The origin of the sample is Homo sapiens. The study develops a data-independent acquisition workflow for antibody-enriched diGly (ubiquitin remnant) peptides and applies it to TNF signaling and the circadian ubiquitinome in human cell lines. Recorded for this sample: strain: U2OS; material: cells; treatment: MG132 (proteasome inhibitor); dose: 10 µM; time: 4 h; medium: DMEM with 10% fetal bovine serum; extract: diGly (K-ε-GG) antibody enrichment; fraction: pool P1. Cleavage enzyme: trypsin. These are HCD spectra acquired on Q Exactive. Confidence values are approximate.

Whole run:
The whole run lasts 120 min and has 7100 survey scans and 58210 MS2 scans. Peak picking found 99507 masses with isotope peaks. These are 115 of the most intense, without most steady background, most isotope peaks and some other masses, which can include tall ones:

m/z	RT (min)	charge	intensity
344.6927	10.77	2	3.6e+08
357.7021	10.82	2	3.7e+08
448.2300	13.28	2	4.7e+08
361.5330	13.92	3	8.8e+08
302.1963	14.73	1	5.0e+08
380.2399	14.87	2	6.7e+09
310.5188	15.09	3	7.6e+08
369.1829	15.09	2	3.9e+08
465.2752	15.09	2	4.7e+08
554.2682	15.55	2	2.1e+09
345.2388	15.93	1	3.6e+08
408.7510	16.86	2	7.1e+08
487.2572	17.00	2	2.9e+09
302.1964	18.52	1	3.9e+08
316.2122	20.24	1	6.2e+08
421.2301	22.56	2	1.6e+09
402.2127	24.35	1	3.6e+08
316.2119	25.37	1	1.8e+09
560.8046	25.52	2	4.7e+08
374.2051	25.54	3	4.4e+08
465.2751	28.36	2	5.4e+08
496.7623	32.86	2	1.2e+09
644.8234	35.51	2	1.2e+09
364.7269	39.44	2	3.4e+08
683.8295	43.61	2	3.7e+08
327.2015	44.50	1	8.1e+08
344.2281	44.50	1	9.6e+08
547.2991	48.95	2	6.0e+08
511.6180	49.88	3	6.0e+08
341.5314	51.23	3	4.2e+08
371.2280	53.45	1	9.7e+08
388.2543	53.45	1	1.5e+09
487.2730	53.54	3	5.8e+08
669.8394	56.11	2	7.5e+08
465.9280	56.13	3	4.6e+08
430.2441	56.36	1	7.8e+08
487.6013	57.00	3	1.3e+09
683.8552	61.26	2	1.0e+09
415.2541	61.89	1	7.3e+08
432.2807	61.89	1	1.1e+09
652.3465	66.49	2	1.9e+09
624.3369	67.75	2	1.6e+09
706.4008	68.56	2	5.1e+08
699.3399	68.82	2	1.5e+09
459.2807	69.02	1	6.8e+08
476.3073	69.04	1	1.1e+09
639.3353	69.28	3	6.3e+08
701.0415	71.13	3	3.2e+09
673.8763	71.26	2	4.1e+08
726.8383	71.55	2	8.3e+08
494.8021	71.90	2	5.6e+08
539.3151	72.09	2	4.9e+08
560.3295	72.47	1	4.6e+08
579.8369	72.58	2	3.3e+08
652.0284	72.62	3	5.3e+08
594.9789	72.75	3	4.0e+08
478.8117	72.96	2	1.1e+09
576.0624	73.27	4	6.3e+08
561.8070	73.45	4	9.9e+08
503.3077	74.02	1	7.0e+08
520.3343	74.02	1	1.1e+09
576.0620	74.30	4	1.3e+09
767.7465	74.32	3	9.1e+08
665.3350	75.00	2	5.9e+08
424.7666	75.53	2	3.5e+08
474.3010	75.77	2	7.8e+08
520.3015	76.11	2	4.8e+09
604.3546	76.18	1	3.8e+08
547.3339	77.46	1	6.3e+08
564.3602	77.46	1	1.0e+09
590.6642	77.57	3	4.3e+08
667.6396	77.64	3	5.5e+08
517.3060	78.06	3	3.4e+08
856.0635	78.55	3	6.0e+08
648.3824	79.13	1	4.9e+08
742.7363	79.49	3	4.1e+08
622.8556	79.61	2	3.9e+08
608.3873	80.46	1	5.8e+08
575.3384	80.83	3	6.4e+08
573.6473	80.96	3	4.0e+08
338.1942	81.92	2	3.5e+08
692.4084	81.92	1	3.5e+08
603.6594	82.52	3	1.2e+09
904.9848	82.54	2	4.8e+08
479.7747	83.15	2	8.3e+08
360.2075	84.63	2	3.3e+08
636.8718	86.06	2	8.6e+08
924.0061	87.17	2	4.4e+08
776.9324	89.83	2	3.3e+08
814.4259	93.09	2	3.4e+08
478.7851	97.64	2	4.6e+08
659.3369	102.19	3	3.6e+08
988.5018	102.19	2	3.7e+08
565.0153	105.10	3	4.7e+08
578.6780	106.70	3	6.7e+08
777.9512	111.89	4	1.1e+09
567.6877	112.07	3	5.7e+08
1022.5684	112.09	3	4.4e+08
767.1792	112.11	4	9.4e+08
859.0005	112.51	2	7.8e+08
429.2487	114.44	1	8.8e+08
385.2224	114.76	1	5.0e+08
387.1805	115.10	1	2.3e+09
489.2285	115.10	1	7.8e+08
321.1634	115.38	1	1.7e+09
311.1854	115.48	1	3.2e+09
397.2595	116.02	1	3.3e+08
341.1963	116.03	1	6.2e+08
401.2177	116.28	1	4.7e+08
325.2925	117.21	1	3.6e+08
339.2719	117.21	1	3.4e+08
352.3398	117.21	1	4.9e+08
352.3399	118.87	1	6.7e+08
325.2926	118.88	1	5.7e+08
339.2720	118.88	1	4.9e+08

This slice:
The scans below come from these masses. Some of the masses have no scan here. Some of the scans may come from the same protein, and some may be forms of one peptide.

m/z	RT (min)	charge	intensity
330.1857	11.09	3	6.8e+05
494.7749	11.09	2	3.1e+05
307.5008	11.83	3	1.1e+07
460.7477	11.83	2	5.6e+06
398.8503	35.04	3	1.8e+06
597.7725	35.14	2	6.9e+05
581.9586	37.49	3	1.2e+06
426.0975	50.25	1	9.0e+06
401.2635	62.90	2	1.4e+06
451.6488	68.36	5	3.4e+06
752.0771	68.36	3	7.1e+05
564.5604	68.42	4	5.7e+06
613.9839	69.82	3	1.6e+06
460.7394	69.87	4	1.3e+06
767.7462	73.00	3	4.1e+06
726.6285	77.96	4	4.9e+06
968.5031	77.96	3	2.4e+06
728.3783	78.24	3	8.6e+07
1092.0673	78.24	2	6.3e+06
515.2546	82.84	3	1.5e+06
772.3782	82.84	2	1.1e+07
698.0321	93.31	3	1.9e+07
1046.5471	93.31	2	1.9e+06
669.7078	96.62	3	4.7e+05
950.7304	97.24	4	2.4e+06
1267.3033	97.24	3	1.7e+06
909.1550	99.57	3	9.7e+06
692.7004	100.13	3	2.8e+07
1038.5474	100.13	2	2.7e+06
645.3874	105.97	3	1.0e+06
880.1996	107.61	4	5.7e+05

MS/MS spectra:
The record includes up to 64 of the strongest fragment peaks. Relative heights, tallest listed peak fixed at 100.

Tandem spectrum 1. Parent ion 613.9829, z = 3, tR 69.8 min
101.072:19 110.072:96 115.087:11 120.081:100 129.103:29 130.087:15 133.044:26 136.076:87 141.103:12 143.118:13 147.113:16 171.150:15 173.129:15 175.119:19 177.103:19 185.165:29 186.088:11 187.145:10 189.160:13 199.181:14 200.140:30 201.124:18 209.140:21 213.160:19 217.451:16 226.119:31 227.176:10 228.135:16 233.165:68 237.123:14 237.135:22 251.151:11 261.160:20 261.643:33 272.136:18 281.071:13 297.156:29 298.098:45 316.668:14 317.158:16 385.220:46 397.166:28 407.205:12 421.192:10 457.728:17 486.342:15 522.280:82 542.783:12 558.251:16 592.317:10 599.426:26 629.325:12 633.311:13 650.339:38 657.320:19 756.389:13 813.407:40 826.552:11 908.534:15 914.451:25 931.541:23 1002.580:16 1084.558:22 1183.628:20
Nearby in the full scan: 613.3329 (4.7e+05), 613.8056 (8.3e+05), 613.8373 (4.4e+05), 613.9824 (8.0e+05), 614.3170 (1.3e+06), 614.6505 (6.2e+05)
Interpreted peaks:
* 120.081 = immonium F
* 110.072 = immonium H
* 136.076 = immonium Y
* 522.280 = y4
* 233.165 = a2
* 385.220 = y3
* 298.098 = int C(+57.02)H
* 813.407 = b7
* 650.339 = y5
* 261.643 = y4 2+
* 397.166 = int C(+57.02)HV
* 133.044 = immonium C(cam)
* 914.451 = y7
* 237.135 = int HV
* 1084.558 = y9
* 209.140 = int HV-CO
* 1183.628 = y10
* 261.160 = b2
* 101.072 = immonium Q
* 175.119 = y1
* 657.320 = b5
* 272.136 = y2
* 457.728 = y7 2+
* 317.158 = y5-NH3 2+
* 558.251 = b4
* 316.668 = y5-H2O 2+
* 633.311 = y5-NH3
* 756.389 = b6
* 542.783 = y9 2+
* 407.205 = b7 2+
* 629.325 = a5
* 251.151 = int HI
* 421.192 = b3
* 592.317 = y10 2+
Hits:
1. FIC(+57.02)HVVGITYQHID(-18.01)R | probable, 90%
Source protein: Eukaryotic translation initiation factor 3 subunit K (EIF3K, Q9UBQ5)

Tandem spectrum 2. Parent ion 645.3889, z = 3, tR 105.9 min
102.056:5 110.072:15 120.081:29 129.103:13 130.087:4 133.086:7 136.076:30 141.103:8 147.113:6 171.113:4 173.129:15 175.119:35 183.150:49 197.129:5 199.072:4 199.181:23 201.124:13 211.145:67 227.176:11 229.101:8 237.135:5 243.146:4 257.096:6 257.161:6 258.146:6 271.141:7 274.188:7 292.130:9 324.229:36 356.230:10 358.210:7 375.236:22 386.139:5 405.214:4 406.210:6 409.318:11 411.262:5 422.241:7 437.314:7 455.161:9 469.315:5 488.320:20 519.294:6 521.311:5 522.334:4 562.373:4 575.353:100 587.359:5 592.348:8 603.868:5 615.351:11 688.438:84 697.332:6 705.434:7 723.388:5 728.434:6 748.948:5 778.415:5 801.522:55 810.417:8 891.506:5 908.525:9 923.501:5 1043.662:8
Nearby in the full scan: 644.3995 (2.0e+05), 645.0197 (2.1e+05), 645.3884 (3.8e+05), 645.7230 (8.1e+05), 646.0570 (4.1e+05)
Interpreted peaks:
* 575.353 = y5
* 688.438 = y6
* 211.145 = b2
* 801.522 = y7
* 183.150 = a2
* 324.229 = b3
* 175.119 = y1
* 136.076 = immonium Y
* 120.081 = immonium F
* 199.181 = int LI-CO
* 375.236 = y3
* 488.320 = y4
* 173.129 = int IS-CO
* 201.124 = int IS
* 409.318 = a4
* 615.351 = b10-NH3 2+
* 227.176 = int LI
* 356.230 = int K(+114.04)L
* 292.130 = int SGF
* 1043.662 = y8
* 437.314 = b4
* 274.188 = y2
* 358.210 = y3-NH3
* 258.146 = int ISG
* 728.434 = b7
* 519.294 = int YK(+114.04)L
* 406.210 = int YK(+114.04)
* 257.161 = y2-NH3
* 411.262 = int PLIS
* 603.868 = y9 2+
* 891.506 = b8
* 469.315 = int K(+114.04)LL
* 405.214 = int ISGF
* 522.334 = y8 2+
Hits:
1. LPLISGFYK(+114.04)LLSITVR | secure, 99%
Source protein: DNA-dependent protein kinase catalytic subunit (PRKDC, P78527)

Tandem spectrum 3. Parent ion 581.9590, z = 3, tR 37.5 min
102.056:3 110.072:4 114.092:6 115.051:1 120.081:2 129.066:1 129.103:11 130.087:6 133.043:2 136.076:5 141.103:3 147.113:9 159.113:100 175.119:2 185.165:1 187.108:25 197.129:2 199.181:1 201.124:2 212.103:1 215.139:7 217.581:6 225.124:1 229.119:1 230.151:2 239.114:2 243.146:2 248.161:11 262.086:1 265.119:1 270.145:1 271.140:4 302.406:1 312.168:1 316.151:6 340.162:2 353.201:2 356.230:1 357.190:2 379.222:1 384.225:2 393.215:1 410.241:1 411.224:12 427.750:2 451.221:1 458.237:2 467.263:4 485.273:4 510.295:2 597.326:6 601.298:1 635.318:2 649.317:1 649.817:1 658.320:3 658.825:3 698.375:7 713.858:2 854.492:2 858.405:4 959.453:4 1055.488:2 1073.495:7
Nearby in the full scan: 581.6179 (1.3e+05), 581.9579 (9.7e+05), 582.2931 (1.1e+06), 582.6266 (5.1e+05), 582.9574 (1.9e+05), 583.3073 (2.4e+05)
Interpreted peaks:
* 159.113 = a2
* 187.108 = b2
* 411.224 = y3
* 248.161 = y2
* 129.103 = y1-H2O
* 147.113 = y1
* 1073.495 = y9
* 698.375 = y6
* 316.151 = b3
* 130.087 = y1-NH3
* 597.326 = y5
* 136.076 = immonium Y
* 959.453 = y8
* 858.405 = y7
* 467.263 = int EIK(+114.04)-H2O
* 485.273 = int EIK(+114.04)
* 658.825 = y10 2+ isotope
* 658.320 = y10 2+
* 102.056 = immonium E
* 230.151 = y2-H2O
* 510.295 = y4
* 133.043 = immonium C(cam)
* 357.190 = int K(+114.04)N
* 1055.488 = y9-H2O
* 201.124 = int VE-CO
* 458.237 = int K(+114.04)NT
* 356.230 = int IK(+114.04)
* 649.817 = y10-H2O 2+ isotope
* 265.119 = int YT
* 393.215 = b6 2+
* 262.086 = int TC(+57.02)
* 649.317 = y10-H2O 2+
* 229.119 = int VE
* 451.221 = int TSVY
Hits:
1. SVEIK(+114.04)NTC(+57.02)TSVYTK | secure, 99%
Source protein: DNA-dependent protein kinase catalytic subunit (PRKDC, P78527)

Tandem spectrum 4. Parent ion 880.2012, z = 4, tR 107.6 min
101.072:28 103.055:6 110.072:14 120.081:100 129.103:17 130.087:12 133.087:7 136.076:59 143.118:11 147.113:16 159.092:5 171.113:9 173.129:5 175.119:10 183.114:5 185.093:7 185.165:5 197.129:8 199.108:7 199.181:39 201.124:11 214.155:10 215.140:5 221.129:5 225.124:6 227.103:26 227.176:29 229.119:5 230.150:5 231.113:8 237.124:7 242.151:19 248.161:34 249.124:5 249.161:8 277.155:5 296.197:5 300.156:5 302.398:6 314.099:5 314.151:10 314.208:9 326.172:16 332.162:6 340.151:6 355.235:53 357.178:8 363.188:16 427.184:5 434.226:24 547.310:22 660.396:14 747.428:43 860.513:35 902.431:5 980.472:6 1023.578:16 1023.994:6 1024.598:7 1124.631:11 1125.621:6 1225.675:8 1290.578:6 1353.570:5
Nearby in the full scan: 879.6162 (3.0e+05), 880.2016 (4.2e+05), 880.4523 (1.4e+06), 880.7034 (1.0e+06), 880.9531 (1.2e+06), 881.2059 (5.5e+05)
Interpreted peaks:
* 120.081 = immonium F
* 136.076 = immonium Y
* 355.235 = b3
* 747.428 = y7
* 199.181 = a2
* 860.513 = y8
* 248.161 = y2
* 227.176 = b2
* 101.072 = immonium Q
* 227.103 = int PE
* 434.226 = y4
* 547.310 = y5
* 242.151 = int LQ
* 129.103 = y1-H2O
* 147.113 = y1
* 1023.578 = y9
* 363.188 = y3
* 326.172 = int PEV
* 110.072 = immonium H
* 660.396 = y6
* 130.087 = y1-NH3
* 201.124 = int IS
* 1124.631 = y10
* 214.155 = int LQ-CO
* 314.151 = int SFP-H2O
* 314.208 = int ISL
* 249.161 = int YI-CO
* 231.113 = int FT-H2O
* 1225.675 = y11
* 357.178 = int QID
* 199.108 = int PE-CO
* 332.162 = int SFP
* 1023.994 = b19 2+
* 221.129 = int FT-CO
* 902.431 = b17-NH3 2+
* 173.129 = int IS-CO
* 249.124 = int FT
* 300.156 = int LAD
* 183.114 = int IS-H2O
* 296.197 = int ISL-H2O
* 230.150 = y2-H2O
* 229.119 = int ID
* 277.155 = int YI
Hits:
1. ILQIDSSVSFNTSHGSFPEVFTTYISLLADTK | probable, 90%
Source protein: DNA-dependent protein kinase catalytic subunit (PRKDC, P78527)

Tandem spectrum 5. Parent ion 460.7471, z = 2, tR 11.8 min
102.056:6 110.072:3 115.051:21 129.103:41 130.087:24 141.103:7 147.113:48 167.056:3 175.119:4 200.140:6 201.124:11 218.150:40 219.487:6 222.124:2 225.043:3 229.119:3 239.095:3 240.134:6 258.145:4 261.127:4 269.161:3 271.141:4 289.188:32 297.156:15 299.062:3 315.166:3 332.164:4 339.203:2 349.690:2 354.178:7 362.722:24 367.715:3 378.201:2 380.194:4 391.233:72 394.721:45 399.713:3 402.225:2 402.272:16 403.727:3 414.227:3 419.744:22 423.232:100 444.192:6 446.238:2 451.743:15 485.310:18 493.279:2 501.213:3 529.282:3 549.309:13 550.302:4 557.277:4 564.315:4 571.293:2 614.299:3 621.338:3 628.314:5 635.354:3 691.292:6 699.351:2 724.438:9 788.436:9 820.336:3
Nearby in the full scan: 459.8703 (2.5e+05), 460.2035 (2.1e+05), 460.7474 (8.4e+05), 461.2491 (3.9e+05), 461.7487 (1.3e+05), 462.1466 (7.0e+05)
Interpreted peaks:
* 147.113 = y1
* 129.103 = y1-H2O
* 218.150 = y2
* 289.188 = y3
* 130.087 = y1-NH3
* 485.310 = y5-CH4SO
* 402.272 = y4
* 451.743 = prec-H2O 2+
* 549.309 = y5
* 201.124 = y2-NH3
* 354.178 = b2-H2O
* 102.056 = a1
* 200.140 = y2-H2O
* 332.164 = int M(+15.99)LA
* 501.213 = b3-H2O
* 614.299 = b4-H2O
Hits:
1. EK(+114.04)M(+15.99)LAAK | probable, 95%
Source protein: Large neutral amino acids transporter small subunit 1 (SLC7A5, Q01650)

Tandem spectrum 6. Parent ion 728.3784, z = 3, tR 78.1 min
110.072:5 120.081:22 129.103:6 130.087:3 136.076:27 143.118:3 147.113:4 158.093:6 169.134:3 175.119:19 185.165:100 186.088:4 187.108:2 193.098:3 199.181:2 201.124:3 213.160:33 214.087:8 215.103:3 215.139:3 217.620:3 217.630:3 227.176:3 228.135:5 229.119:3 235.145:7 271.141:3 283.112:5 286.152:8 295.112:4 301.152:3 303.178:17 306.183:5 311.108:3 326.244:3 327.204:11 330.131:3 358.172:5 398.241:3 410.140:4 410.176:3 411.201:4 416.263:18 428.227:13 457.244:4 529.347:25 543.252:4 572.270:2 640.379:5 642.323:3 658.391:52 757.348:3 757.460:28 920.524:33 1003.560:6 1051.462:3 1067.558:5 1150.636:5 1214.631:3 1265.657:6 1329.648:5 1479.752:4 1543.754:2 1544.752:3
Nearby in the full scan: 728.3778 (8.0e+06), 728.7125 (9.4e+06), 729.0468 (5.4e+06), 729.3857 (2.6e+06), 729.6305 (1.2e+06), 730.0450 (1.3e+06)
Interpreted peaks:
* 185.165 = a2
* 658.391 = y5
* 213.160 = b2
* 920.524 = y7
* 757.460 = y6
* 136.076 = immonium Y
* 529.347 = y4
* 120.081 = immonium F
* 175.119 = y1
* 416.263 = y3
* 303.178 = y2
* 428.227 = int NAK(+114.04)
* 327.204 = b3
* 286.152 = y2-NH3
* 1003.560 = y8-CH4SO
* 158.093 = y1-NH3
* 1265.657 = y10-CH4SO
* 358.172 = int K(+114.04)D
* 283.112 = int M(+15.99)Y-CO
* 228.135 = int IN
* 1329.648 = y10
* 1150.636 = y9-CH4SO
* 640.379 = b5
* 1067.558 = y8
* 457.244 = int K(+114.04)DV
* 186.088 = int NA
* 410.140 = int DFM(+15.99)
* 1479.752 = y12-CH4SO
* 543.252 = int NAK(+114.04)D
* 295.112 = int FM(+15.99)
* 398.241 = b4
* 229.119 = int VE
* 1214.631 = y9
* 311.108 = int M(+15.99)Y
* 215.103 = int DV
* 201.124 = int VE-CO
* 1544.752 = y12 isotope
* 227.176 = int LI
* 330.131 = int DVD
* 410.176 = int M(+15.99)YV
* 1543.754 = y12
* 199.181 = int LI-CO
* 187.108 = int DV-CO
* 572.270 = int K(+114.04)DVD
Hits:
1. VINAK(+114.04)DVDFM(+15.99)YVELIQR | secure, 99%
Source protein: DNA-dependent protein kinase catalytic subunit (PRKDC, P78527)

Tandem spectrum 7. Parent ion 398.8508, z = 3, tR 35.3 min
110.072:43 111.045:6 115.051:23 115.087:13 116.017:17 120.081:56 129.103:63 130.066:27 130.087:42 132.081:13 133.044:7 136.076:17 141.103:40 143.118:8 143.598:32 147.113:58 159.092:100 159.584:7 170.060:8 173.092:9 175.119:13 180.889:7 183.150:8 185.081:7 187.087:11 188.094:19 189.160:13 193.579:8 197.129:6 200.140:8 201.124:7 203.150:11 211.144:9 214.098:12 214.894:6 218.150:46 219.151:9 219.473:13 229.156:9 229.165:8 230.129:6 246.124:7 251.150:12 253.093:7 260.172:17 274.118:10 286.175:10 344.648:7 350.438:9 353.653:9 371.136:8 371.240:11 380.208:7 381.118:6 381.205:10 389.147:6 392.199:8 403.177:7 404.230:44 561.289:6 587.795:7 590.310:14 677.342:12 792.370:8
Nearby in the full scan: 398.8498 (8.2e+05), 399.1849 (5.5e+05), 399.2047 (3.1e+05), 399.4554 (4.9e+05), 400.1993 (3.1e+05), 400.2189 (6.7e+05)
Interpreted peaks:
* 159.092 = immonium W
* 129.103 = y1-H2O
* 147.113 = y1
* 218.150 = y2
* 404.230 = y3
* 130.087 = y1-NH3
* 590.310 = y4
* 677.342 = y5
* 219.151 = y2 isotope
* 193.579 = b2-NH3 2+
* 371.136 = int DSW-H2O
* 792.370 = y6
* 200.140 = y2-H2O
* 133.044 = immonium C(cam)
* 403.177 = b2
* 201.124 = y2-NH3
* 389.147 = int DSW
Hits:
1. K(+114.04)C(+57.02)DSWWAK | secure, 99%
Source protein: DNA-dependent protein kinase catalytic subunit (PRKDC, P78527)

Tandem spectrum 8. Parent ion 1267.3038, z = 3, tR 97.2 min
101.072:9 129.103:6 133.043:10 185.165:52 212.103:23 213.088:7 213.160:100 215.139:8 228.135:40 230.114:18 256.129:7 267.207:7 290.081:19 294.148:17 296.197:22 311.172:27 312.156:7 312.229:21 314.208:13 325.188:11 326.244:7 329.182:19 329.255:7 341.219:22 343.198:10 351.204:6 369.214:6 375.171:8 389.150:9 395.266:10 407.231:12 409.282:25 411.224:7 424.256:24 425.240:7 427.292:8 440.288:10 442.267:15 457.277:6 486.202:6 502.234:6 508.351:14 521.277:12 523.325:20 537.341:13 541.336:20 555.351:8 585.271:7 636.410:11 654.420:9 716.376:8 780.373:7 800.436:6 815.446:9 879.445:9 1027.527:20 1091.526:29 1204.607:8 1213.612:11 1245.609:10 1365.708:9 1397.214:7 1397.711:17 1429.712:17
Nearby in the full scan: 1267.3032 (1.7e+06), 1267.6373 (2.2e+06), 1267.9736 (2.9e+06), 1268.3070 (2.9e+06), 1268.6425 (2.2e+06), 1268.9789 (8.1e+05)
Interpreted peaks:
* 213.160 = b2
* 185.165 = a2
* 1091.526 = y9
* 311.172 = int VQT-H2O
* 341.219 = int LVQ
* 312.229 = b3
* 1027.527 = y9-CH4SO
* 523.325 = b5-H2O
* 541.336 = b5
* 329.182 = int VQT
* 294.148 = y2
* 442.267 = int LVQT
* 521.277 = y4
* 407.231 = y3
* 325.188 = int QTL-H2O
* 636.410 = b6-H2O
* 133.043 = immonium C(cam)
* 440.288 = b4
* 343.198 = int QTL
* 815.446 = y7-CH4SO
* 101.072 = immonium Q
* 879.445 = y7
* 654.420 = b6
* 1204.607 = y10
* 716.376 = y6-CH4SO
* 375.171 = int TLC(+57.02)
* 425.240 = int LPDV
* 312.156 = int PDV
* 256.129 = int PAS
* 780.373 = y6
* 369.214 = int PASI
* 457.277 = y4-CH4SO
* 129.103 = y1-H2O
Hits:
1. VLVQTLC(+57.02)EPASIGFNIGDVQVM(+15.99)AHLPDVC(+57.02)VNLM(+15.99)K | probable, 90%
Source protein: DNA-dependent protein kinase catalytic subunit (PRKDC, P78527)

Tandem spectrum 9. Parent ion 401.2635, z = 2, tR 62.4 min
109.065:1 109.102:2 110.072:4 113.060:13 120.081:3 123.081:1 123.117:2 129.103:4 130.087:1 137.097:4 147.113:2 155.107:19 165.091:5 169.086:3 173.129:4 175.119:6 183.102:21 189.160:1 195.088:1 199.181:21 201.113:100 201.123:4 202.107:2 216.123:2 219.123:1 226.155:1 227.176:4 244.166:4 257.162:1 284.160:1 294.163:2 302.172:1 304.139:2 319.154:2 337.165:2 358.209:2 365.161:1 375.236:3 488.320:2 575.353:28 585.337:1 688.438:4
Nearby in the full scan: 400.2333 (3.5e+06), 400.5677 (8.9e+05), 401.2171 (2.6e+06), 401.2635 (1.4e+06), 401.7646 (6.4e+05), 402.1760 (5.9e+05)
Relative to scan 2, the neutral mass is about 1132.63 Da lighter. Shared peaks include scan 2's y1, y3, y4, y5 and y6.
Interpreted peaks:
* 575.353 = y5
* 199.181 = a2
* 175.119 = y1
* 688.438 = y6
* 227.176 = b2
* 375.236 = y3
* 488.320 = y4
* 358.209 = y3-NH3
* 257.162 = y2-NH3
* 284.160 = int SIT-H2O
* 302.172 = int SIT
Hits:
1. LLSITVR | secure, 98%
Source protein: DNA-dependent protein kinase catalytic subunit (PRKDC, P78527)

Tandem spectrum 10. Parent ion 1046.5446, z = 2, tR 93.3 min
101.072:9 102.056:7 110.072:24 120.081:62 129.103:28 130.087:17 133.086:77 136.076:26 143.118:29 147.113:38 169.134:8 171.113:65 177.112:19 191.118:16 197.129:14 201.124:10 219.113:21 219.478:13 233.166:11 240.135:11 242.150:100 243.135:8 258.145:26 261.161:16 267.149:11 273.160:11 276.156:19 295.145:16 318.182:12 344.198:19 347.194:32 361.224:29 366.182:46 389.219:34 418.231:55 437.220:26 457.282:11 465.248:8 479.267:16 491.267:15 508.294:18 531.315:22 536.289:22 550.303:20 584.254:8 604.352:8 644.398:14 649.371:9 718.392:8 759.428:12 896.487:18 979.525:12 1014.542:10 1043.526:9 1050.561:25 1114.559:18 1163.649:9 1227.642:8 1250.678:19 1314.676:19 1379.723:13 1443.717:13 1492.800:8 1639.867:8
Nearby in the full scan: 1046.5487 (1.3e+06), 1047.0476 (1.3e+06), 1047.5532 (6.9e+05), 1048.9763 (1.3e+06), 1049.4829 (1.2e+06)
Interpreted peaks:
* 242.150 = b3
* 171.113 = b2
* 120.081 = immonium F
* 418.231 = y4
* 366.182 = int AFF
* 147.113 = y1
* 389.219 = b4
* 347.194 = y3
* 361.224 = a4
* 143.118 = a2
* 129.103 = y1-H2O
* 258.145 = y2-H2O
* 1050.561 = y10-CH4SO
* 110.072 = immonium H
* 536.289 = b5
* 531.315 = y5
* 219.113 = int AF
* 276.156 = y2
* 1314.676 = y12
* 1250.678 = y12-CH4SO
* 508.294 = a5
* 1114.559 = y10
* 896.487 = y8
* 130.087 = y1-NH3
* 261.161 = int FL
* 479.267 = int AFFL
* 191.118 = int AF-CO
* 295.145 = int FF
* 644.398 = y6
* 1443.717 = y13
* 1379.723 = y13-CH4SO
* 979.525 = y9-CH4SO
* 318.182 = int VAF
* 759.428 = y7
* 267.149 = int FF-CO
* 233.166 = int FL-CO
* 201.124 = int SI
* 1014.542 = prec-CH4SO 2+
* 1043.526 = y9
* 649.371 = b6
* 1163.649 = y11-CH4SO
* 465.248 = int VAFF
* 1227.642 = y11
* 243.135 = int LE
* 1639.867 = y15-CH4SO
* 1492.800 = y14-CH4SO
* 102.056 = immonium E
Hits:
1. AVAFFLESIAM(+15.99)HDIIAAEK | secure, 99%
Source protein: DNA-dependent protein kinase catalytic subunit (PRKDC, P78527)

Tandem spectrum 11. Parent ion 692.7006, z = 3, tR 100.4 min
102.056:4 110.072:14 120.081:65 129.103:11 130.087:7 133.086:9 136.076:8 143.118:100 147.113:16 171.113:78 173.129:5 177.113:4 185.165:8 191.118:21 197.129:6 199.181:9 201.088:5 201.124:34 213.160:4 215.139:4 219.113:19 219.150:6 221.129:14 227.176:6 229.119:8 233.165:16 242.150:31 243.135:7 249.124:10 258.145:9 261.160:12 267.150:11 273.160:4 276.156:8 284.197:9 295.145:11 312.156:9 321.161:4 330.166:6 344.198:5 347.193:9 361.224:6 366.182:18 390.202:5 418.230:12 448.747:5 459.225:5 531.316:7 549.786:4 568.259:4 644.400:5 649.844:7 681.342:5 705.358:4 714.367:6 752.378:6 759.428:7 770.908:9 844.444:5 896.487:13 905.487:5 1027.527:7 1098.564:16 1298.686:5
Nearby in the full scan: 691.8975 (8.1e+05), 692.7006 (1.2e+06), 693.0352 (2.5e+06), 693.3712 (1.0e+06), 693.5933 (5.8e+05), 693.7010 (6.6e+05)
Relative to scan 10, the neutral mass is about 15.99 Da lighter. Recurring here: that scan's y1, y2, y3, y4, y5, y6, y7 and y8. Shifted by that mass: scan 10's y9 to 1027.527, y10 to 1098.564, y12 to 1298.686.
Interpreted peaks:
* 143.118 = a2
* 171.113 = b2
* 120.081 = immonium F
* 201.124 = int SI
* 242.150 = b3
* 191.118 = int AF-CO
* 219.113 = int AF
* 366.182 = int AFF
* 1098.564 = y10
* 147.113 = y1
* 233.165 = int FL-CO
* 110.072 = immonium H
* 896.487 = y8
* 261.160 = int FL
* 418.230 = y4
* 129.103 = y1-H2O
* 267.150 = int FF-CO
* 295.145 = int FF
* 258.145 = y2-H2O
* 347.193 = y3
* 770.908 = y14 2+
* 199.181 = int II-CO
* 276.156 = y2
* 229.119 = int DI
* 130.087 = y1-NH3
* 649.844 = y12 2+
* 1027.527 = y9
* 759.428 = y7
* 243.135 = int LE
* 531.316 = y5
* 330.166 = y3-NH3
* 714.367 = y13 2+
* 227.176 = int II
* 844.444 = y15 2+
* 1298.686 = y12
* 644.400 = y6
* 448.747 = y8 2+
* 173.129 = int SI-CO
* 201.088 = int AE
* 390.202 = int FLE
* 215.139 = int LE-CO
* 705.358 = y13-H2O 2+
* 102.056 = immonium E
* 549.786 = y10 2+
Hits:
1. AVAFFLESIAMHDIIAAEK | secure, 99%
Source protein: DNA-dependent protein kinase catalytic subunit (PRKDC, P78527)

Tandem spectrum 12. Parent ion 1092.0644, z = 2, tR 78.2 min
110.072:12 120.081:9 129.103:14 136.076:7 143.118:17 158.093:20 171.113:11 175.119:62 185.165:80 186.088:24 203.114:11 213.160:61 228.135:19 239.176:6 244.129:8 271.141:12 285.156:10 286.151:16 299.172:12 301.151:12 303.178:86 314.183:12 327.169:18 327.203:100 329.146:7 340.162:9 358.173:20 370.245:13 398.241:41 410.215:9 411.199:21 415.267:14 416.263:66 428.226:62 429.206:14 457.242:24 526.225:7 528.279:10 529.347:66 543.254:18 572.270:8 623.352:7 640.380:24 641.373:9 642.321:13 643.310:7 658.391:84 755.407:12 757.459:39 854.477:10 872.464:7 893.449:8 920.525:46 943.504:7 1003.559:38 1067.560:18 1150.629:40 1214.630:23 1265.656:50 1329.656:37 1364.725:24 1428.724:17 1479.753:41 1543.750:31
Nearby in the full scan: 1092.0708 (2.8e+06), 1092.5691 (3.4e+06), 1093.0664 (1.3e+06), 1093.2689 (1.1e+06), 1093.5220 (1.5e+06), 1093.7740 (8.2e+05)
The same neutral mass as scan 6, in a different charge state and at about the same time. Shared peaks include scan 6's y4, y5, y6, y7, y8, y9, y10 and y12.
Interpreted peaks:
* 327.203 = b3
* 303.178 = y2
* 658.391 = y5
* 185.165 = a2
* 416.263 = y3
* 529.347 = y4
* 428.226 = int NAK(+114.04)
* 175.119 = y1
* 213.160 = b2
* 1265.656 = y10-CH4SO
* 920.525 = y7
* 398.241 = b4
* 1479.753 = y12-CH4SO
* 1150.629 = y9-CH4SO
* 757.459 = y6
* 1003.559 = y8-CH4SO
* 1329.656 = y10
* 1543.750 = y12
* 457.242 = int K(+114.04)DV
* 186.088 = int NA
* 640.380 = b5
* 1364.725 = y11-CH4SO
* 1214.630 = y9
* 158.093 = y1-NH3
* 358.173 = int K(+114.04)D
* 228.135 = int IN
* 1067.560 = y8
* 543.254 = int NAK(+114.04)D
* 1428.724 = y11
* 286.151 = y2-NH3
* 370.245 = a4
* 755.407 = b6
* 314.183 = int AK(+114.04)
* 299.172 = int INA
* 528.279 = int AK(+114.04)DV
* 854.477 = b7
* 120.081 = immonium F
* 572.270 = int K(+114.04)DVD
* 893.449 = y13 2+
* 623.352 = b5-NH3
* 136.076 = immonium Y
Hits:
1. VINAK(+114.04)DVDFM(+15.99)YVELIQR | secure, 99%
Source protein: DNA-dependent protein kinase catalytic subunit (PRKDC, P78527)

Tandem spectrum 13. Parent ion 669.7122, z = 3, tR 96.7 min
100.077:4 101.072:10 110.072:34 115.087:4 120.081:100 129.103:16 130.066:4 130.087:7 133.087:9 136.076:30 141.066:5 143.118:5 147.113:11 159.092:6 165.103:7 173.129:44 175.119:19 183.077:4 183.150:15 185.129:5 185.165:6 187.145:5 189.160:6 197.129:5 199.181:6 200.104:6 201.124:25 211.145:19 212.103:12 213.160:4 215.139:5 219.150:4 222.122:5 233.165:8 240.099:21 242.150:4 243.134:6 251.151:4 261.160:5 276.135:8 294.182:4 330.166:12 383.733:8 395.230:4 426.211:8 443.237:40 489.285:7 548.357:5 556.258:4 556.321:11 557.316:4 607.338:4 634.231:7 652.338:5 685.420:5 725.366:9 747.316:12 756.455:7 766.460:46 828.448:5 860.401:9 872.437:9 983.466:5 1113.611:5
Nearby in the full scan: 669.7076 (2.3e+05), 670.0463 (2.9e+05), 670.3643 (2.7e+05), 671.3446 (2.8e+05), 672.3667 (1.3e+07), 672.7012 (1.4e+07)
Interpreted peaks:
* 120.081 = immonium F
* 766.460 = y7
* 173.129 = a2
* 443.237 = y4
* 136.076 = immonium Y
* 201.124 = b2
* 175.119 = y1
* 211.145 = int PL
* 183.150 = int PL-CO
* 330.166 = b3
* 556.321 = y5
* 233.165 = int LF-CO
* 426.211 = y4-NH3
* 383.733 = y7 2+
* 489.285 = int K(+114.04)FV
* 243.134 = int IE
* 261.160 = int LF
* 215.139 = int IE-CO
* 197.129 = int VP
* 222.122 = y4 2+
Hits:
1. SIELFYK(+114.04)FVPLLPGNR | probable, 90%
Source protein: DNA-dependent protein kinase catalytic subunit (PRKDC, P78527)

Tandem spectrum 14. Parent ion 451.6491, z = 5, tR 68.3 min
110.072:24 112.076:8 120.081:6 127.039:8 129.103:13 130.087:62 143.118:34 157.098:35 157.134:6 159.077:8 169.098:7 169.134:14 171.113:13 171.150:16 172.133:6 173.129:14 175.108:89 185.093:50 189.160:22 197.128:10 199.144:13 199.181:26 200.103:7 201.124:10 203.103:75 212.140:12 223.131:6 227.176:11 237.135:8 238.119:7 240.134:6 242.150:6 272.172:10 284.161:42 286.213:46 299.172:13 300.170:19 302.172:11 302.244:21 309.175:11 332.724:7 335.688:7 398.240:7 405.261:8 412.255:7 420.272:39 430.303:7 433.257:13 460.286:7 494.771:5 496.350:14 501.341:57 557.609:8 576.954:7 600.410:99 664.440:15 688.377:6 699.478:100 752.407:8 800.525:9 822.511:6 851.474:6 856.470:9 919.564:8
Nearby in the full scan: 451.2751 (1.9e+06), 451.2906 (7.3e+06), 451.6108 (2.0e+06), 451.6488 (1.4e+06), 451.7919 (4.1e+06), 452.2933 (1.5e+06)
Interpreted peaks:
* 143.118 = a2
* 110.072 = immonium H
* 171.113 = b2
* 272.172 = y2
* 752.407 = y6
* 851.474 = y7
* 494.771 = y8 2+
Hits:
1. AVLLLQEK(+114.04)C(+57.02)PHVTEHIPR | probable, 90%
Source protein: Lanosterol synthase (LSS, P48449)

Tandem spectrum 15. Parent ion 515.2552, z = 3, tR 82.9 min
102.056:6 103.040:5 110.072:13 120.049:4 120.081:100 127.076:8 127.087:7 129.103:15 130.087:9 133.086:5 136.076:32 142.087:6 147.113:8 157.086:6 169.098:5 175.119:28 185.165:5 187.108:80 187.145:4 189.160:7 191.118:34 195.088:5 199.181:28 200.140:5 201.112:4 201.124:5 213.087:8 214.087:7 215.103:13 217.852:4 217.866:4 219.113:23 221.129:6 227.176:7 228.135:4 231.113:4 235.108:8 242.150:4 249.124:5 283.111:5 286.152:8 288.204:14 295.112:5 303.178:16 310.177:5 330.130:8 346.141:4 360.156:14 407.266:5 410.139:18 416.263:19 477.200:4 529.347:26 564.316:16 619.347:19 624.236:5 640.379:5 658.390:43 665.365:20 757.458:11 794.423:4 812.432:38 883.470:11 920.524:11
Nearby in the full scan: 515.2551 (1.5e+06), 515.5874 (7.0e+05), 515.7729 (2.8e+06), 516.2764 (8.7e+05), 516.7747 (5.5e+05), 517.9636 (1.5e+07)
Relative to scan 6, the neutral mass is about 639.37 Da lighter. Shared peaks include that scan's y1, y2, y3, y4, y5, y6 and y7.
Interpreted peaks:
* 120.081 = immonium F
* 187.108 = a2
* 658.390 = y5
* 136.076 = immonium Y
* 175.119 = y1
* 199.181 = int LI-CO
* 529.347 = y4
* 416.263 = y3
* 410.139 = int DFM(+15.99)
* 303.178 = y2
* 215.103 = b2
* 757.458 = y6
* 920.524 = y7
* 330.130 = b3
* 286.152 = y2-NH3
* 227.176 = int LI
* 102.056 = immonium E
* 624.236 = b5
* 640.379 = y5-H2O
* 295.112 = int FM(+15.99)
* 242.150 = int IQ
* 477.200 = b4
Hits:
1. DVDFM(+15.99)YVELIQR | secure, 99%
Source protein: DNA-dependent protein kinase catalytic subunit (PRKDC, P78527)
Probable co-eluting peptide: FAFTFELR (2+, m/z 515.77): b2 219.113, y2 288.204, y4 564.316, y5 665.365, y6 812.432, y7 883.470

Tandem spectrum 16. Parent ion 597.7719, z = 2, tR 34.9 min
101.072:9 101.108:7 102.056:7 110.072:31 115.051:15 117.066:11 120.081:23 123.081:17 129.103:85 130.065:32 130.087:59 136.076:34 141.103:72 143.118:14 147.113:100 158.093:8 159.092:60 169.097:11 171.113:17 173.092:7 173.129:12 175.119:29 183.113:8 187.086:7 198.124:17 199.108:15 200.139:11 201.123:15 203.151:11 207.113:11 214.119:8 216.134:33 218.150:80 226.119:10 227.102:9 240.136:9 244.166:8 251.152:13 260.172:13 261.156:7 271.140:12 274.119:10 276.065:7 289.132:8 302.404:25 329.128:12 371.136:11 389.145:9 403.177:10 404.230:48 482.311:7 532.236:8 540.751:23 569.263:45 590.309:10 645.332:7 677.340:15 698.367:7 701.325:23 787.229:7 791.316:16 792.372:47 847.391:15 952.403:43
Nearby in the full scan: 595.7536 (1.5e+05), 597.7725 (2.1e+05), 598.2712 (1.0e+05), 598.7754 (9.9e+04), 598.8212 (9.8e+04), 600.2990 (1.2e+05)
Same neutral mass as scan 7, in a different charge state and at about the same time. Shared peaks include that scan's b2, y1, y2, y3, y4, y5 and y6.
Interpreted peaks:
* 147.113 = y1
* 129.103 = y1-H2O
* 218.150 = y2
* 159.092 = immonium W
* 130.087 = y1-NH3
* 404.230 = y3
* 792.372 = y6
* 952.403 = y7
* 791.316 = b5
* 201.123 = y2-NH3
* 677.340 = y5
* 371.136 = int DSW-H2O
* 200.139 = y2-H2O
* 403.177 = b2
* 590.309 = y4
* 389.145 = int DSW
* 101.108 = immonium K
Hits:
1. K(+114.04)C(+57.02)DSWWAK | secure, 99%
Source protein: DNA-dependent protein kinase catalytic subunit (PRKDC, P78527)

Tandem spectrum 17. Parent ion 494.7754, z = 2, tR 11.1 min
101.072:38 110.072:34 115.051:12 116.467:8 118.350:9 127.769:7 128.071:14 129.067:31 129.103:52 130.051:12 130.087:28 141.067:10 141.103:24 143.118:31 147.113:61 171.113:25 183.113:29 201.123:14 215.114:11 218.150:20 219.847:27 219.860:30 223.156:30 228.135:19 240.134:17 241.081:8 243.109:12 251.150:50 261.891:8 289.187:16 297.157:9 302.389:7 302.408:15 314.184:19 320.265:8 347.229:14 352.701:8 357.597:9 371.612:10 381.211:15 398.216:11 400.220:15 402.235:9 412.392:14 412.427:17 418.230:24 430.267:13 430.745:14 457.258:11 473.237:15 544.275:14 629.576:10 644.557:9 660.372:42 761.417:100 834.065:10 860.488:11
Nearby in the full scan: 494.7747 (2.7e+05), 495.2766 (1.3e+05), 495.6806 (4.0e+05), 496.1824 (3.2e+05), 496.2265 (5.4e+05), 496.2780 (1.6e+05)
Interpreted peaks:
* 761.417 = y6
* 147.113 = y1
* 129.103 = y1-H2O
* 660.372 = y5
* 101.072 = a2
* 129.067 = b2
* 143.118 = int AV-CO
* 130.087 = y1-NH3
* 171.113 = int AV
* 418.230 = y4
* 218.150 = y2
* 228.135 = b3
* 289.187 = y3
* 473.237 = int TK(+114.04)E
* 381.211 = y6 2+
* 400.220 = y4-H2O
* 430.745 = y7 2+
* 544.275 = int TK(+114.04)EA
* 201.123 = y2-NH3
* 860.488 = y7
* 457.258 = y8-H2O 2+
Hits:
1. GAVTK(+114.04)EAAK | secure, 99%
Source protein: Zinc finger MYM-type protein 6 (ZMYM6, O95789)

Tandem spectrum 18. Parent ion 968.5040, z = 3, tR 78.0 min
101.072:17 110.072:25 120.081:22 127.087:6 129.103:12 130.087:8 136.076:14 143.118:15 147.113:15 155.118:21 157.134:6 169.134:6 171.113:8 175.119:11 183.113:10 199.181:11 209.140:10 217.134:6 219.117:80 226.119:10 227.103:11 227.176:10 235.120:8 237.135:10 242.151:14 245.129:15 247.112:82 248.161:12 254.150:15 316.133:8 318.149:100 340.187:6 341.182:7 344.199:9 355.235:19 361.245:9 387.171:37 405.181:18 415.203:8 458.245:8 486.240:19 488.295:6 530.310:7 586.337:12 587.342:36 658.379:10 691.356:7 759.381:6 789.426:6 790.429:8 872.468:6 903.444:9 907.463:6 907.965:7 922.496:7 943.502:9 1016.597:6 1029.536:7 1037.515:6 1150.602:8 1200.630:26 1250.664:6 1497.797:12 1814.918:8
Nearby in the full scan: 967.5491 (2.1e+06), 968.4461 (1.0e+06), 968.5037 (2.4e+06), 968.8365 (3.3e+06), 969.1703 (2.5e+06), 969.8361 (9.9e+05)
Interpreted peaks:
* 318.149 = b3
* 247.112 = b2
* 219.117 = a2
* 387.171 = b4-H2O
* 587.342 = y5
* 1200.630 = y20 2+
* 110.072 = immonium H
* 120.081 = immonium F
* 486.240 = b5-H2O
* 405.181 = b4
* 254.150 = b3-CH4SO
* 143.118 = int VA-CO
* 147.113 = y1
* 245.129 = int PF
* 136.076 = immonium Y
* 129.103 = y1-H2O
* 248.161 = y2
* 1497.797 = y13
* 586.337 = int PFVK(+114.04)
* 227.103 = int EP
* 199.181 = int LL-CO
* 658.379 = y6
* 237.135 = y4-NH3 2+
* 183.113 = b2-CH4SO
* 227.176 = int LL
* 361.245 = y3
* 344.199 = int VPF
* 1814.918 = y16
* 171.113 = int VA
* 130.087 = y1-NH3
* 1150.602 = y10
* 235.120 = int PH
* 907.965 = y16 2+
* 922.496 = y8
* 341.182 = b4-CH4SO
* 217.134 = int PF-CO
* 340.187 = int PEI
* 1037.515 = y9
Hits:
1. M(+15.99)VASVPFVK(+114.04)STEPHLLDTYAPEITK | secure, 99%
Source protein: Ran-binding protein 17 (RANBP17, Q9H2T7)

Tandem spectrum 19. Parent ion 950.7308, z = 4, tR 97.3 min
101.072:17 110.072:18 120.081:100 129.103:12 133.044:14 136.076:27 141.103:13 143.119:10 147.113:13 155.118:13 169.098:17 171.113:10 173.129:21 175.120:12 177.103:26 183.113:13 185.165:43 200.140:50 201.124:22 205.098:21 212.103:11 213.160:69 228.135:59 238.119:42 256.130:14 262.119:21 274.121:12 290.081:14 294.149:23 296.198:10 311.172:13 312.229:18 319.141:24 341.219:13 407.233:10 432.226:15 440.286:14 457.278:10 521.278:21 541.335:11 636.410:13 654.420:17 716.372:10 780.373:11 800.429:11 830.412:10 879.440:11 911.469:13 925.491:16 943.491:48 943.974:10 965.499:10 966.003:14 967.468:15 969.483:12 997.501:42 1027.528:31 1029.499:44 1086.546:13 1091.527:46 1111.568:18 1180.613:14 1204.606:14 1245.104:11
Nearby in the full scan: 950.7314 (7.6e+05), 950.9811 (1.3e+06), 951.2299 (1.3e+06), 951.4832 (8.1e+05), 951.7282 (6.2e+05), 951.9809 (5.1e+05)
Same neutral mass as scan 8, in a different charge state and at about the same time. Recurring here: that scan's b6, y2, y3, y4, y6, y7, y9 and y10.
Interpreted peaks:
* 120.081 = immonium F
* 213.160 = b2
* 228.135 = int VQ
* 200.140 = int VQ-CO
* 943.491 = b8
* 1091.527 = y9
* 1029.499 = y18 2+
* 185.165 = a2
* 997.501 = y18-CH4SO 2+
* 238.119 = int PAS-H2O
* 1027.528 = y9-CH4SO
* 177.103 = int GF-CO
* 319.141 = int GFN
* 294.149 = y2
* 201.124 = int SI
* 521.278 = y4
* 173.129 = int SI-CO
* 262.119 = int FN
* 205.098 = int GF
* 312.229 = b3
* 110.072 = immonium H
* 169.098 = int PA
* 101.072 = immonium Q
* 654.420 = b6
* 925.491 = b8-H2O
* 432.226 = int IGFN
* 1180.613 = b11-H2O
* 440.286 = b4
* 1204.606 = y10
* 256.130 = int PAS
* 290.081 = int C(+57.02)E
* 133.044 = immonium C(cam)
* 147.113 = y1
* 183.113 = int SI-H2O
* 341.219 = int LVQ
* 141.103 = int PA-CO
* 636.410 = b6-H2O
* 274.121 = int LC(+57.02)
* 129.103 = y1-H2O
* 879.440 = y7
* 780.373 = y6
* 1245.104 = y22 2+
* 541.335 = b5
* 407.233 = y3
* 830.412 = y22 3+
* 716.372 = y6-CH4SO
* 143.119 = int IG-CO
* 457.278 = y4-CH4SO
* 171.113 = int IG
Hits:
1. VLVQTLC(+57.02)EPASIGFNIGDVQVM(+15.99)AHLPDVC(+57.02)VNLM(+15.99)K | secure, 99%
Source protein: DNA-dependent protein kinase catalytic subunit (PRKDC, P78527)

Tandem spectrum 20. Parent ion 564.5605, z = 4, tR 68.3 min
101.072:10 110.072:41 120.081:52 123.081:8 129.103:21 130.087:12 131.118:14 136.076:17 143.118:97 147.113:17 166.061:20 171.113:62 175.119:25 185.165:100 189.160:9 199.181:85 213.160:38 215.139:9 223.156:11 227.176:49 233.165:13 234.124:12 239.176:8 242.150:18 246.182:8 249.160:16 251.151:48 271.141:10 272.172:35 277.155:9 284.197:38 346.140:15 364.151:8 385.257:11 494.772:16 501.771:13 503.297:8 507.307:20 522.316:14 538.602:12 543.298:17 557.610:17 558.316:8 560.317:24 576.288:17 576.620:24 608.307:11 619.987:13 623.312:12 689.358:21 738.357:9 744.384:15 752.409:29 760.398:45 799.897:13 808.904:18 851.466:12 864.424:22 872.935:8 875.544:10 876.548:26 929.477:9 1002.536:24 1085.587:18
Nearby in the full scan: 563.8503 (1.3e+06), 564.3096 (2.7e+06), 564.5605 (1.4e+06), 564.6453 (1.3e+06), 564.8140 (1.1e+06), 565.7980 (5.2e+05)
Interpreted peaks:
* 143.118 = a2
* 171.113 = b2
* 110.072 = immonium H
* 284.197 = b3
* 272.172 = y2
* 752.409 = y6
* 175.119 = y1
* 864.424 = y13-NH3 2+
* 808.904 = y12 2+
* 1085.587 = y9
* 543.298 = y9 2+
* 494.772 = y8 2+
* 744.384 = y11 2+
* 522.316 = y4
* 799.897 = y12-H2O 2+
* 619.987 = y14 3+
* 623.312 = y10 2+
* 385.257 = y3
* 101.072 = immonium Q
* 929.477 = y14 2+
* 872.935 = y13 2+
Hits:
1. AVLLLQEK(+114.04)C(+57.02)PHVTEHIPR with an M+1 precursor | secure, 99%
Source protein: Lanosterol synthase (LSS, P48449)

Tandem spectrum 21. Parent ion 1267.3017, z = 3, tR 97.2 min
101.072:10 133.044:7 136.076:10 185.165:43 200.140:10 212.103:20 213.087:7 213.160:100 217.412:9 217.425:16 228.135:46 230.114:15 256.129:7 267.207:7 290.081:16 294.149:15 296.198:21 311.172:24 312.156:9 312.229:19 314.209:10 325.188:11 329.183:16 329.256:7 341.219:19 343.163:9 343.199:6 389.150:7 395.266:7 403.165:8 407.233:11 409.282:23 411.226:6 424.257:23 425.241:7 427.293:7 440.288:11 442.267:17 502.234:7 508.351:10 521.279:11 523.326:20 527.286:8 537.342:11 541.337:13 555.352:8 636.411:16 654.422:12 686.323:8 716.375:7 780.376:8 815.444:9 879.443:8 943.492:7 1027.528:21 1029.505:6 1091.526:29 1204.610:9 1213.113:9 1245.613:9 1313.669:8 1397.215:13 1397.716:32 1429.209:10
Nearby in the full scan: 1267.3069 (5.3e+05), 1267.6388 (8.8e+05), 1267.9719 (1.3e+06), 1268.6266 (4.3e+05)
Same precursor as scan 8 and at about the same time. The peaks in common include that scan's b6, y2, y3, y4, y6, y7, y9 and y10.
Interpreted peaks:
* 213.160 = b2
* 185.165 = a2
* 1397.716 = y26-CH4SO 2+ isotope
* 1091.526 = y9
* 311.172 = int VQT-H2O
* 1027.528 = y9-CH4SO
* 523.326 = b5-H2O
* 312.229 = b3
* 341.219 = int LVQ
* 442.267 = int LVQT
* 329.183 = int VQT
* 636.411 = b6-H2O
* 294.149 = y2
* 541.337 = b5
* 1397.215 = y26-CH4SO 2+
* 654.422 = b6
* 407.233 = y3
* 325.188 = int QTL-H2O
* 521.279 = y4
* 440.288 = b4
* 101.072 = immonium Q
* 1429.209 = y26 2+
* 1204.610 = y10
* 312.156 = int PDV
* 343.163 = int DVQ
* 815.444 = y7-CH4SO
* 879.443 = y7
* 780.376 = y6
* 403.165 = int LC(+57.02)E
* 716.375 = y6-CH4SO
* 425.241 = int LPDV
* 133.044 = immonium C(cam)
* 943.492 = b8
* 256.129 = int PAS
* 1029.505 = y18 2+
* 343.199 = int QTL
Hits:
1. VLVQTLC(+57.02)EPASIGFNIGDVQVM(+15.99)AHLPDVC(+57.02)VNLM(+15.99)K | probable, 90%
Source protein: DNA-dependent protein kinase catalytic subunit (PRKDC, P78527)

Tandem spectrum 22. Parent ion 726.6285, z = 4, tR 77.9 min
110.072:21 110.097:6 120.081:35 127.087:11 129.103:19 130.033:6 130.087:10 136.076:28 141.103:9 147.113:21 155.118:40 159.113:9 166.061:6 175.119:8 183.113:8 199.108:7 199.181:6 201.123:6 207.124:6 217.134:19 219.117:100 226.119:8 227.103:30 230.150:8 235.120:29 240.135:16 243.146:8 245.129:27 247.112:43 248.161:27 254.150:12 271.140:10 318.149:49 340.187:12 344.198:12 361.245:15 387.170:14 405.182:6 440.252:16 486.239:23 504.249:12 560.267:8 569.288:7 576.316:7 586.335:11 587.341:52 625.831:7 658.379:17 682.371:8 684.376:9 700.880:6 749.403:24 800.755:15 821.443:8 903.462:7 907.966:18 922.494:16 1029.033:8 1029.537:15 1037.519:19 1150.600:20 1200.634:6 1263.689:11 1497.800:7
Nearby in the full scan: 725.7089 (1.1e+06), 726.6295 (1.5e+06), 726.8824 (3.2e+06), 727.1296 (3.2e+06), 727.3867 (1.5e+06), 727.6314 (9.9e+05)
The same neutral mass as scan 18, at another charge and at about the same time. Shared peaks include scan 18's y5, y6, y8, y9, y10, y13, y16 2+ and y20 2+.
Interpreted peaks:
* 219.117 = a2
* 587.341 = y5
* 318.149 = b3
* 247.112 = b2
* 120.081 = immonium F
* 227.103 = int EP
* 235.120 = int PH
* 136.076 = immonium Y
* 248.161 = y2
* 245.129 = int PF
* 749.403 = y13 2+
* 486.239 = b5-H2O
* 110.072 = immonium H
* 147.113 = y1
* 1150.600 = y10
* 1037.519 = y9
* 217.134 = int PF-CO
* 129.103 = y1-H2O
* 907.966 = y16 2+
* 658.379 = y6
* 440.252 = b5-CH4SO
* 922.494 = y8
* 361.245 = y3
* 1029.537 = y17 2+ isotope
* 800.755 = y20 3+
* 387.170 = b4-H2O
* 344.198 = int VPF
* 340.187 = int PEI
* 504.249 = b5
* 254.150 = b3-CH4SO
* 586.335 = int PFVK(+114.04)
* 1263.689 = y11
* 130.087 = y1-NH3
* 684.376 = b7-CH4SO
* 230.150 = y2-H2O
* 821.443 = y7
* 560.267 = int K(+114.04)STE
* 183.113 = b2-CH4SO
* 1029.033 = y17 2+
* 199.108 = int EP-CO
* 1497.800 = y13
* 576.316 = int FVK(+114.04)S
* 700.880 = y12 2+
* 207.124 = int PH-CO
* 405.182 = b4
* 1200.634 = y20 2+
Hits:
1. M(+15.99)VASVPFVK(+114.04)STEPHLLDTYAPEITK | secure, 99%
Source protein: Ran-binding protein 17 (RANBP17, Q9H2T7)

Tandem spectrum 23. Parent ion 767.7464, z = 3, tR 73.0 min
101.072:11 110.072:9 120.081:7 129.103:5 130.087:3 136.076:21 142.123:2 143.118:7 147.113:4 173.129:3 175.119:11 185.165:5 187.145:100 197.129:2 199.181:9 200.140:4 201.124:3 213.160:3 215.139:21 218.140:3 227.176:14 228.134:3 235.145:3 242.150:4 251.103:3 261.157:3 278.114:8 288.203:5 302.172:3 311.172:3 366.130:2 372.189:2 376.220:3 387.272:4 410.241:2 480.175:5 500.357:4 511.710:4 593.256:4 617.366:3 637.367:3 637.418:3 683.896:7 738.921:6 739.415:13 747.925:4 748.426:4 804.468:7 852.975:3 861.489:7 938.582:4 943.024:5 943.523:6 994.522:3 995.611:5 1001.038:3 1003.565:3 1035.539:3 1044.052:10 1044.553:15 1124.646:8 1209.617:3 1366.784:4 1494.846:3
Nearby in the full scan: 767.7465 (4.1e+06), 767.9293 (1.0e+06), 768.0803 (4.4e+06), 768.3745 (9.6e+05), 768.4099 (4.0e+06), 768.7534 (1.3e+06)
Interpreted peaks: none made
Hits: unknown

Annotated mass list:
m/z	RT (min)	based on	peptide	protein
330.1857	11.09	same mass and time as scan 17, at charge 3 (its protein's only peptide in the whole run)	GAVTK(+114.04)EAAK	ZMYM6 (rests on one peptide)
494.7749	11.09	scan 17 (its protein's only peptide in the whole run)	GAVTK(+114.04)EAAK	ZMYM6 (rests on one peptide)
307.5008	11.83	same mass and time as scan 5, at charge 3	EK(+114.04)M(+15.99)LAAK	SLC7A5
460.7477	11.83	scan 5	EK(+114.04)M(+15.99)LAAK	SLC7A5
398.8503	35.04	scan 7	K(+114.04)C(+57.02)DSWWAK	PRKDC
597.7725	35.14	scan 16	K(+114.04)C(+57.02)DSWWAK	PRKDC
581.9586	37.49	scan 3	SVEIK(+114.04)NTC(+57.02)TSVYTK	PRKDC
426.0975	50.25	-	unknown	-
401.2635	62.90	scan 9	LLSITVR	PRKDC
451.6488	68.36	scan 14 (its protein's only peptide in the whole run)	AVLLLQEK(+114.04)C(+57.02)PHVTEHIPR	LSS (rests on one peptide)
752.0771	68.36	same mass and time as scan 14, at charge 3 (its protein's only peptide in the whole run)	AVLLLQEK(+114.04)C(+57.02)PHVTEHIPR	LSS (rests on one peptide)
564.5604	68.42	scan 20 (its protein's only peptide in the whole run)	AVLLLQEK(+114.04)C(+57.02)PHVTEHIPR with an M+1 precursor	LSS (rests on one peptide)
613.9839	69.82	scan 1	FIC(+57.02)HVVGITYQHID(-18.01)R	EIF3K
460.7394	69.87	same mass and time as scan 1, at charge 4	FIC(+57.02)HVVGITYQHID(-18.01)R	EIF3K
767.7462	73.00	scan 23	unknown	-
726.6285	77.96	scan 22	M(+15.99)VASVPFVK(+114.04)STEPHLLDTYAPEITK	RANBP17
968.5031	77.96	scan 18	M(+15.99)VASVPFVK(+114.04)STEPHLLDTYAPEITK	RANBP17
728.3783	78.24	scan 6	VINAK(+114.04)DVDFM(+15.99)YVELIQR	PRKDC
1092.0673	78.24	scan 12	VINAK(+114.04)DVDFM(+15.99)YVELIQR	PRKDC
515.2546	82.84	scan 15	DVDFM(+15.99)YVELIQR	PRKDC
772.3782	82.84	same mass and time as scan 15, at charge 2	DVDFM(+15.99)YVELIQR	PRKDC
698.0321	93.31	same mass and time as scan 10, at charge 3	AVAFFLESIAM(+15.99)HDIIAAEK	PRKDC
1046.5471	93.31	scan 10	AVAFFLESIAM(+15.99)HDIIAAEK	PRKDC
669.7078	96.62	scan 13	SIELFYK(+114.04)FVPLLPGNR	PRKDC
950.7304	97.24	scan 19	VLVQTLC(+57.02)EPASIGFNIGDVQVM(+15.99)AHLPDVC(+57.02)VNLM(+15.99)K	PRKDC
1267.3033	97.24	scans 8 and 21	VLVQTLC(+57.02)EPASIGFNIGDVQVM(+15.99)AHLPDVC(+57.02)VNLM(+15.99)K	PRKDC
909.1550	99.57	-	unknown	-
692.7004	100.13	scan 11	AVAFFLESIAMHDIIAAEK	PRKDC
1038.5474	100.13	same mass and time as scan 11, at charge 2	AVAFFLESIAMHDIIAAEK	PRKDC
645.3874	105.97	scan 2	LPLISGFYK(+114.04)LLSITVR	PRKDC
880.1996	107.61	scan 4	ILQIDSSVSFNTSHGSFPEVFTTYISLLADTK	PRKDC

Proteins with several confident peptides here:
- Scans 2, 3, 4, 6, 7, 8, 9, 10, 11, 12, 13, 15, 16, 19 and 21: 10 peptides of DNA-dependent protein kinase catalytic subunit (PRKDC, P78527). These scans cover residues 104-117, 375-391, 660-675, 1187-1202, 1293-1311, 1371-1404, 1628-1635 and 1652-1683 of its 4128 residues.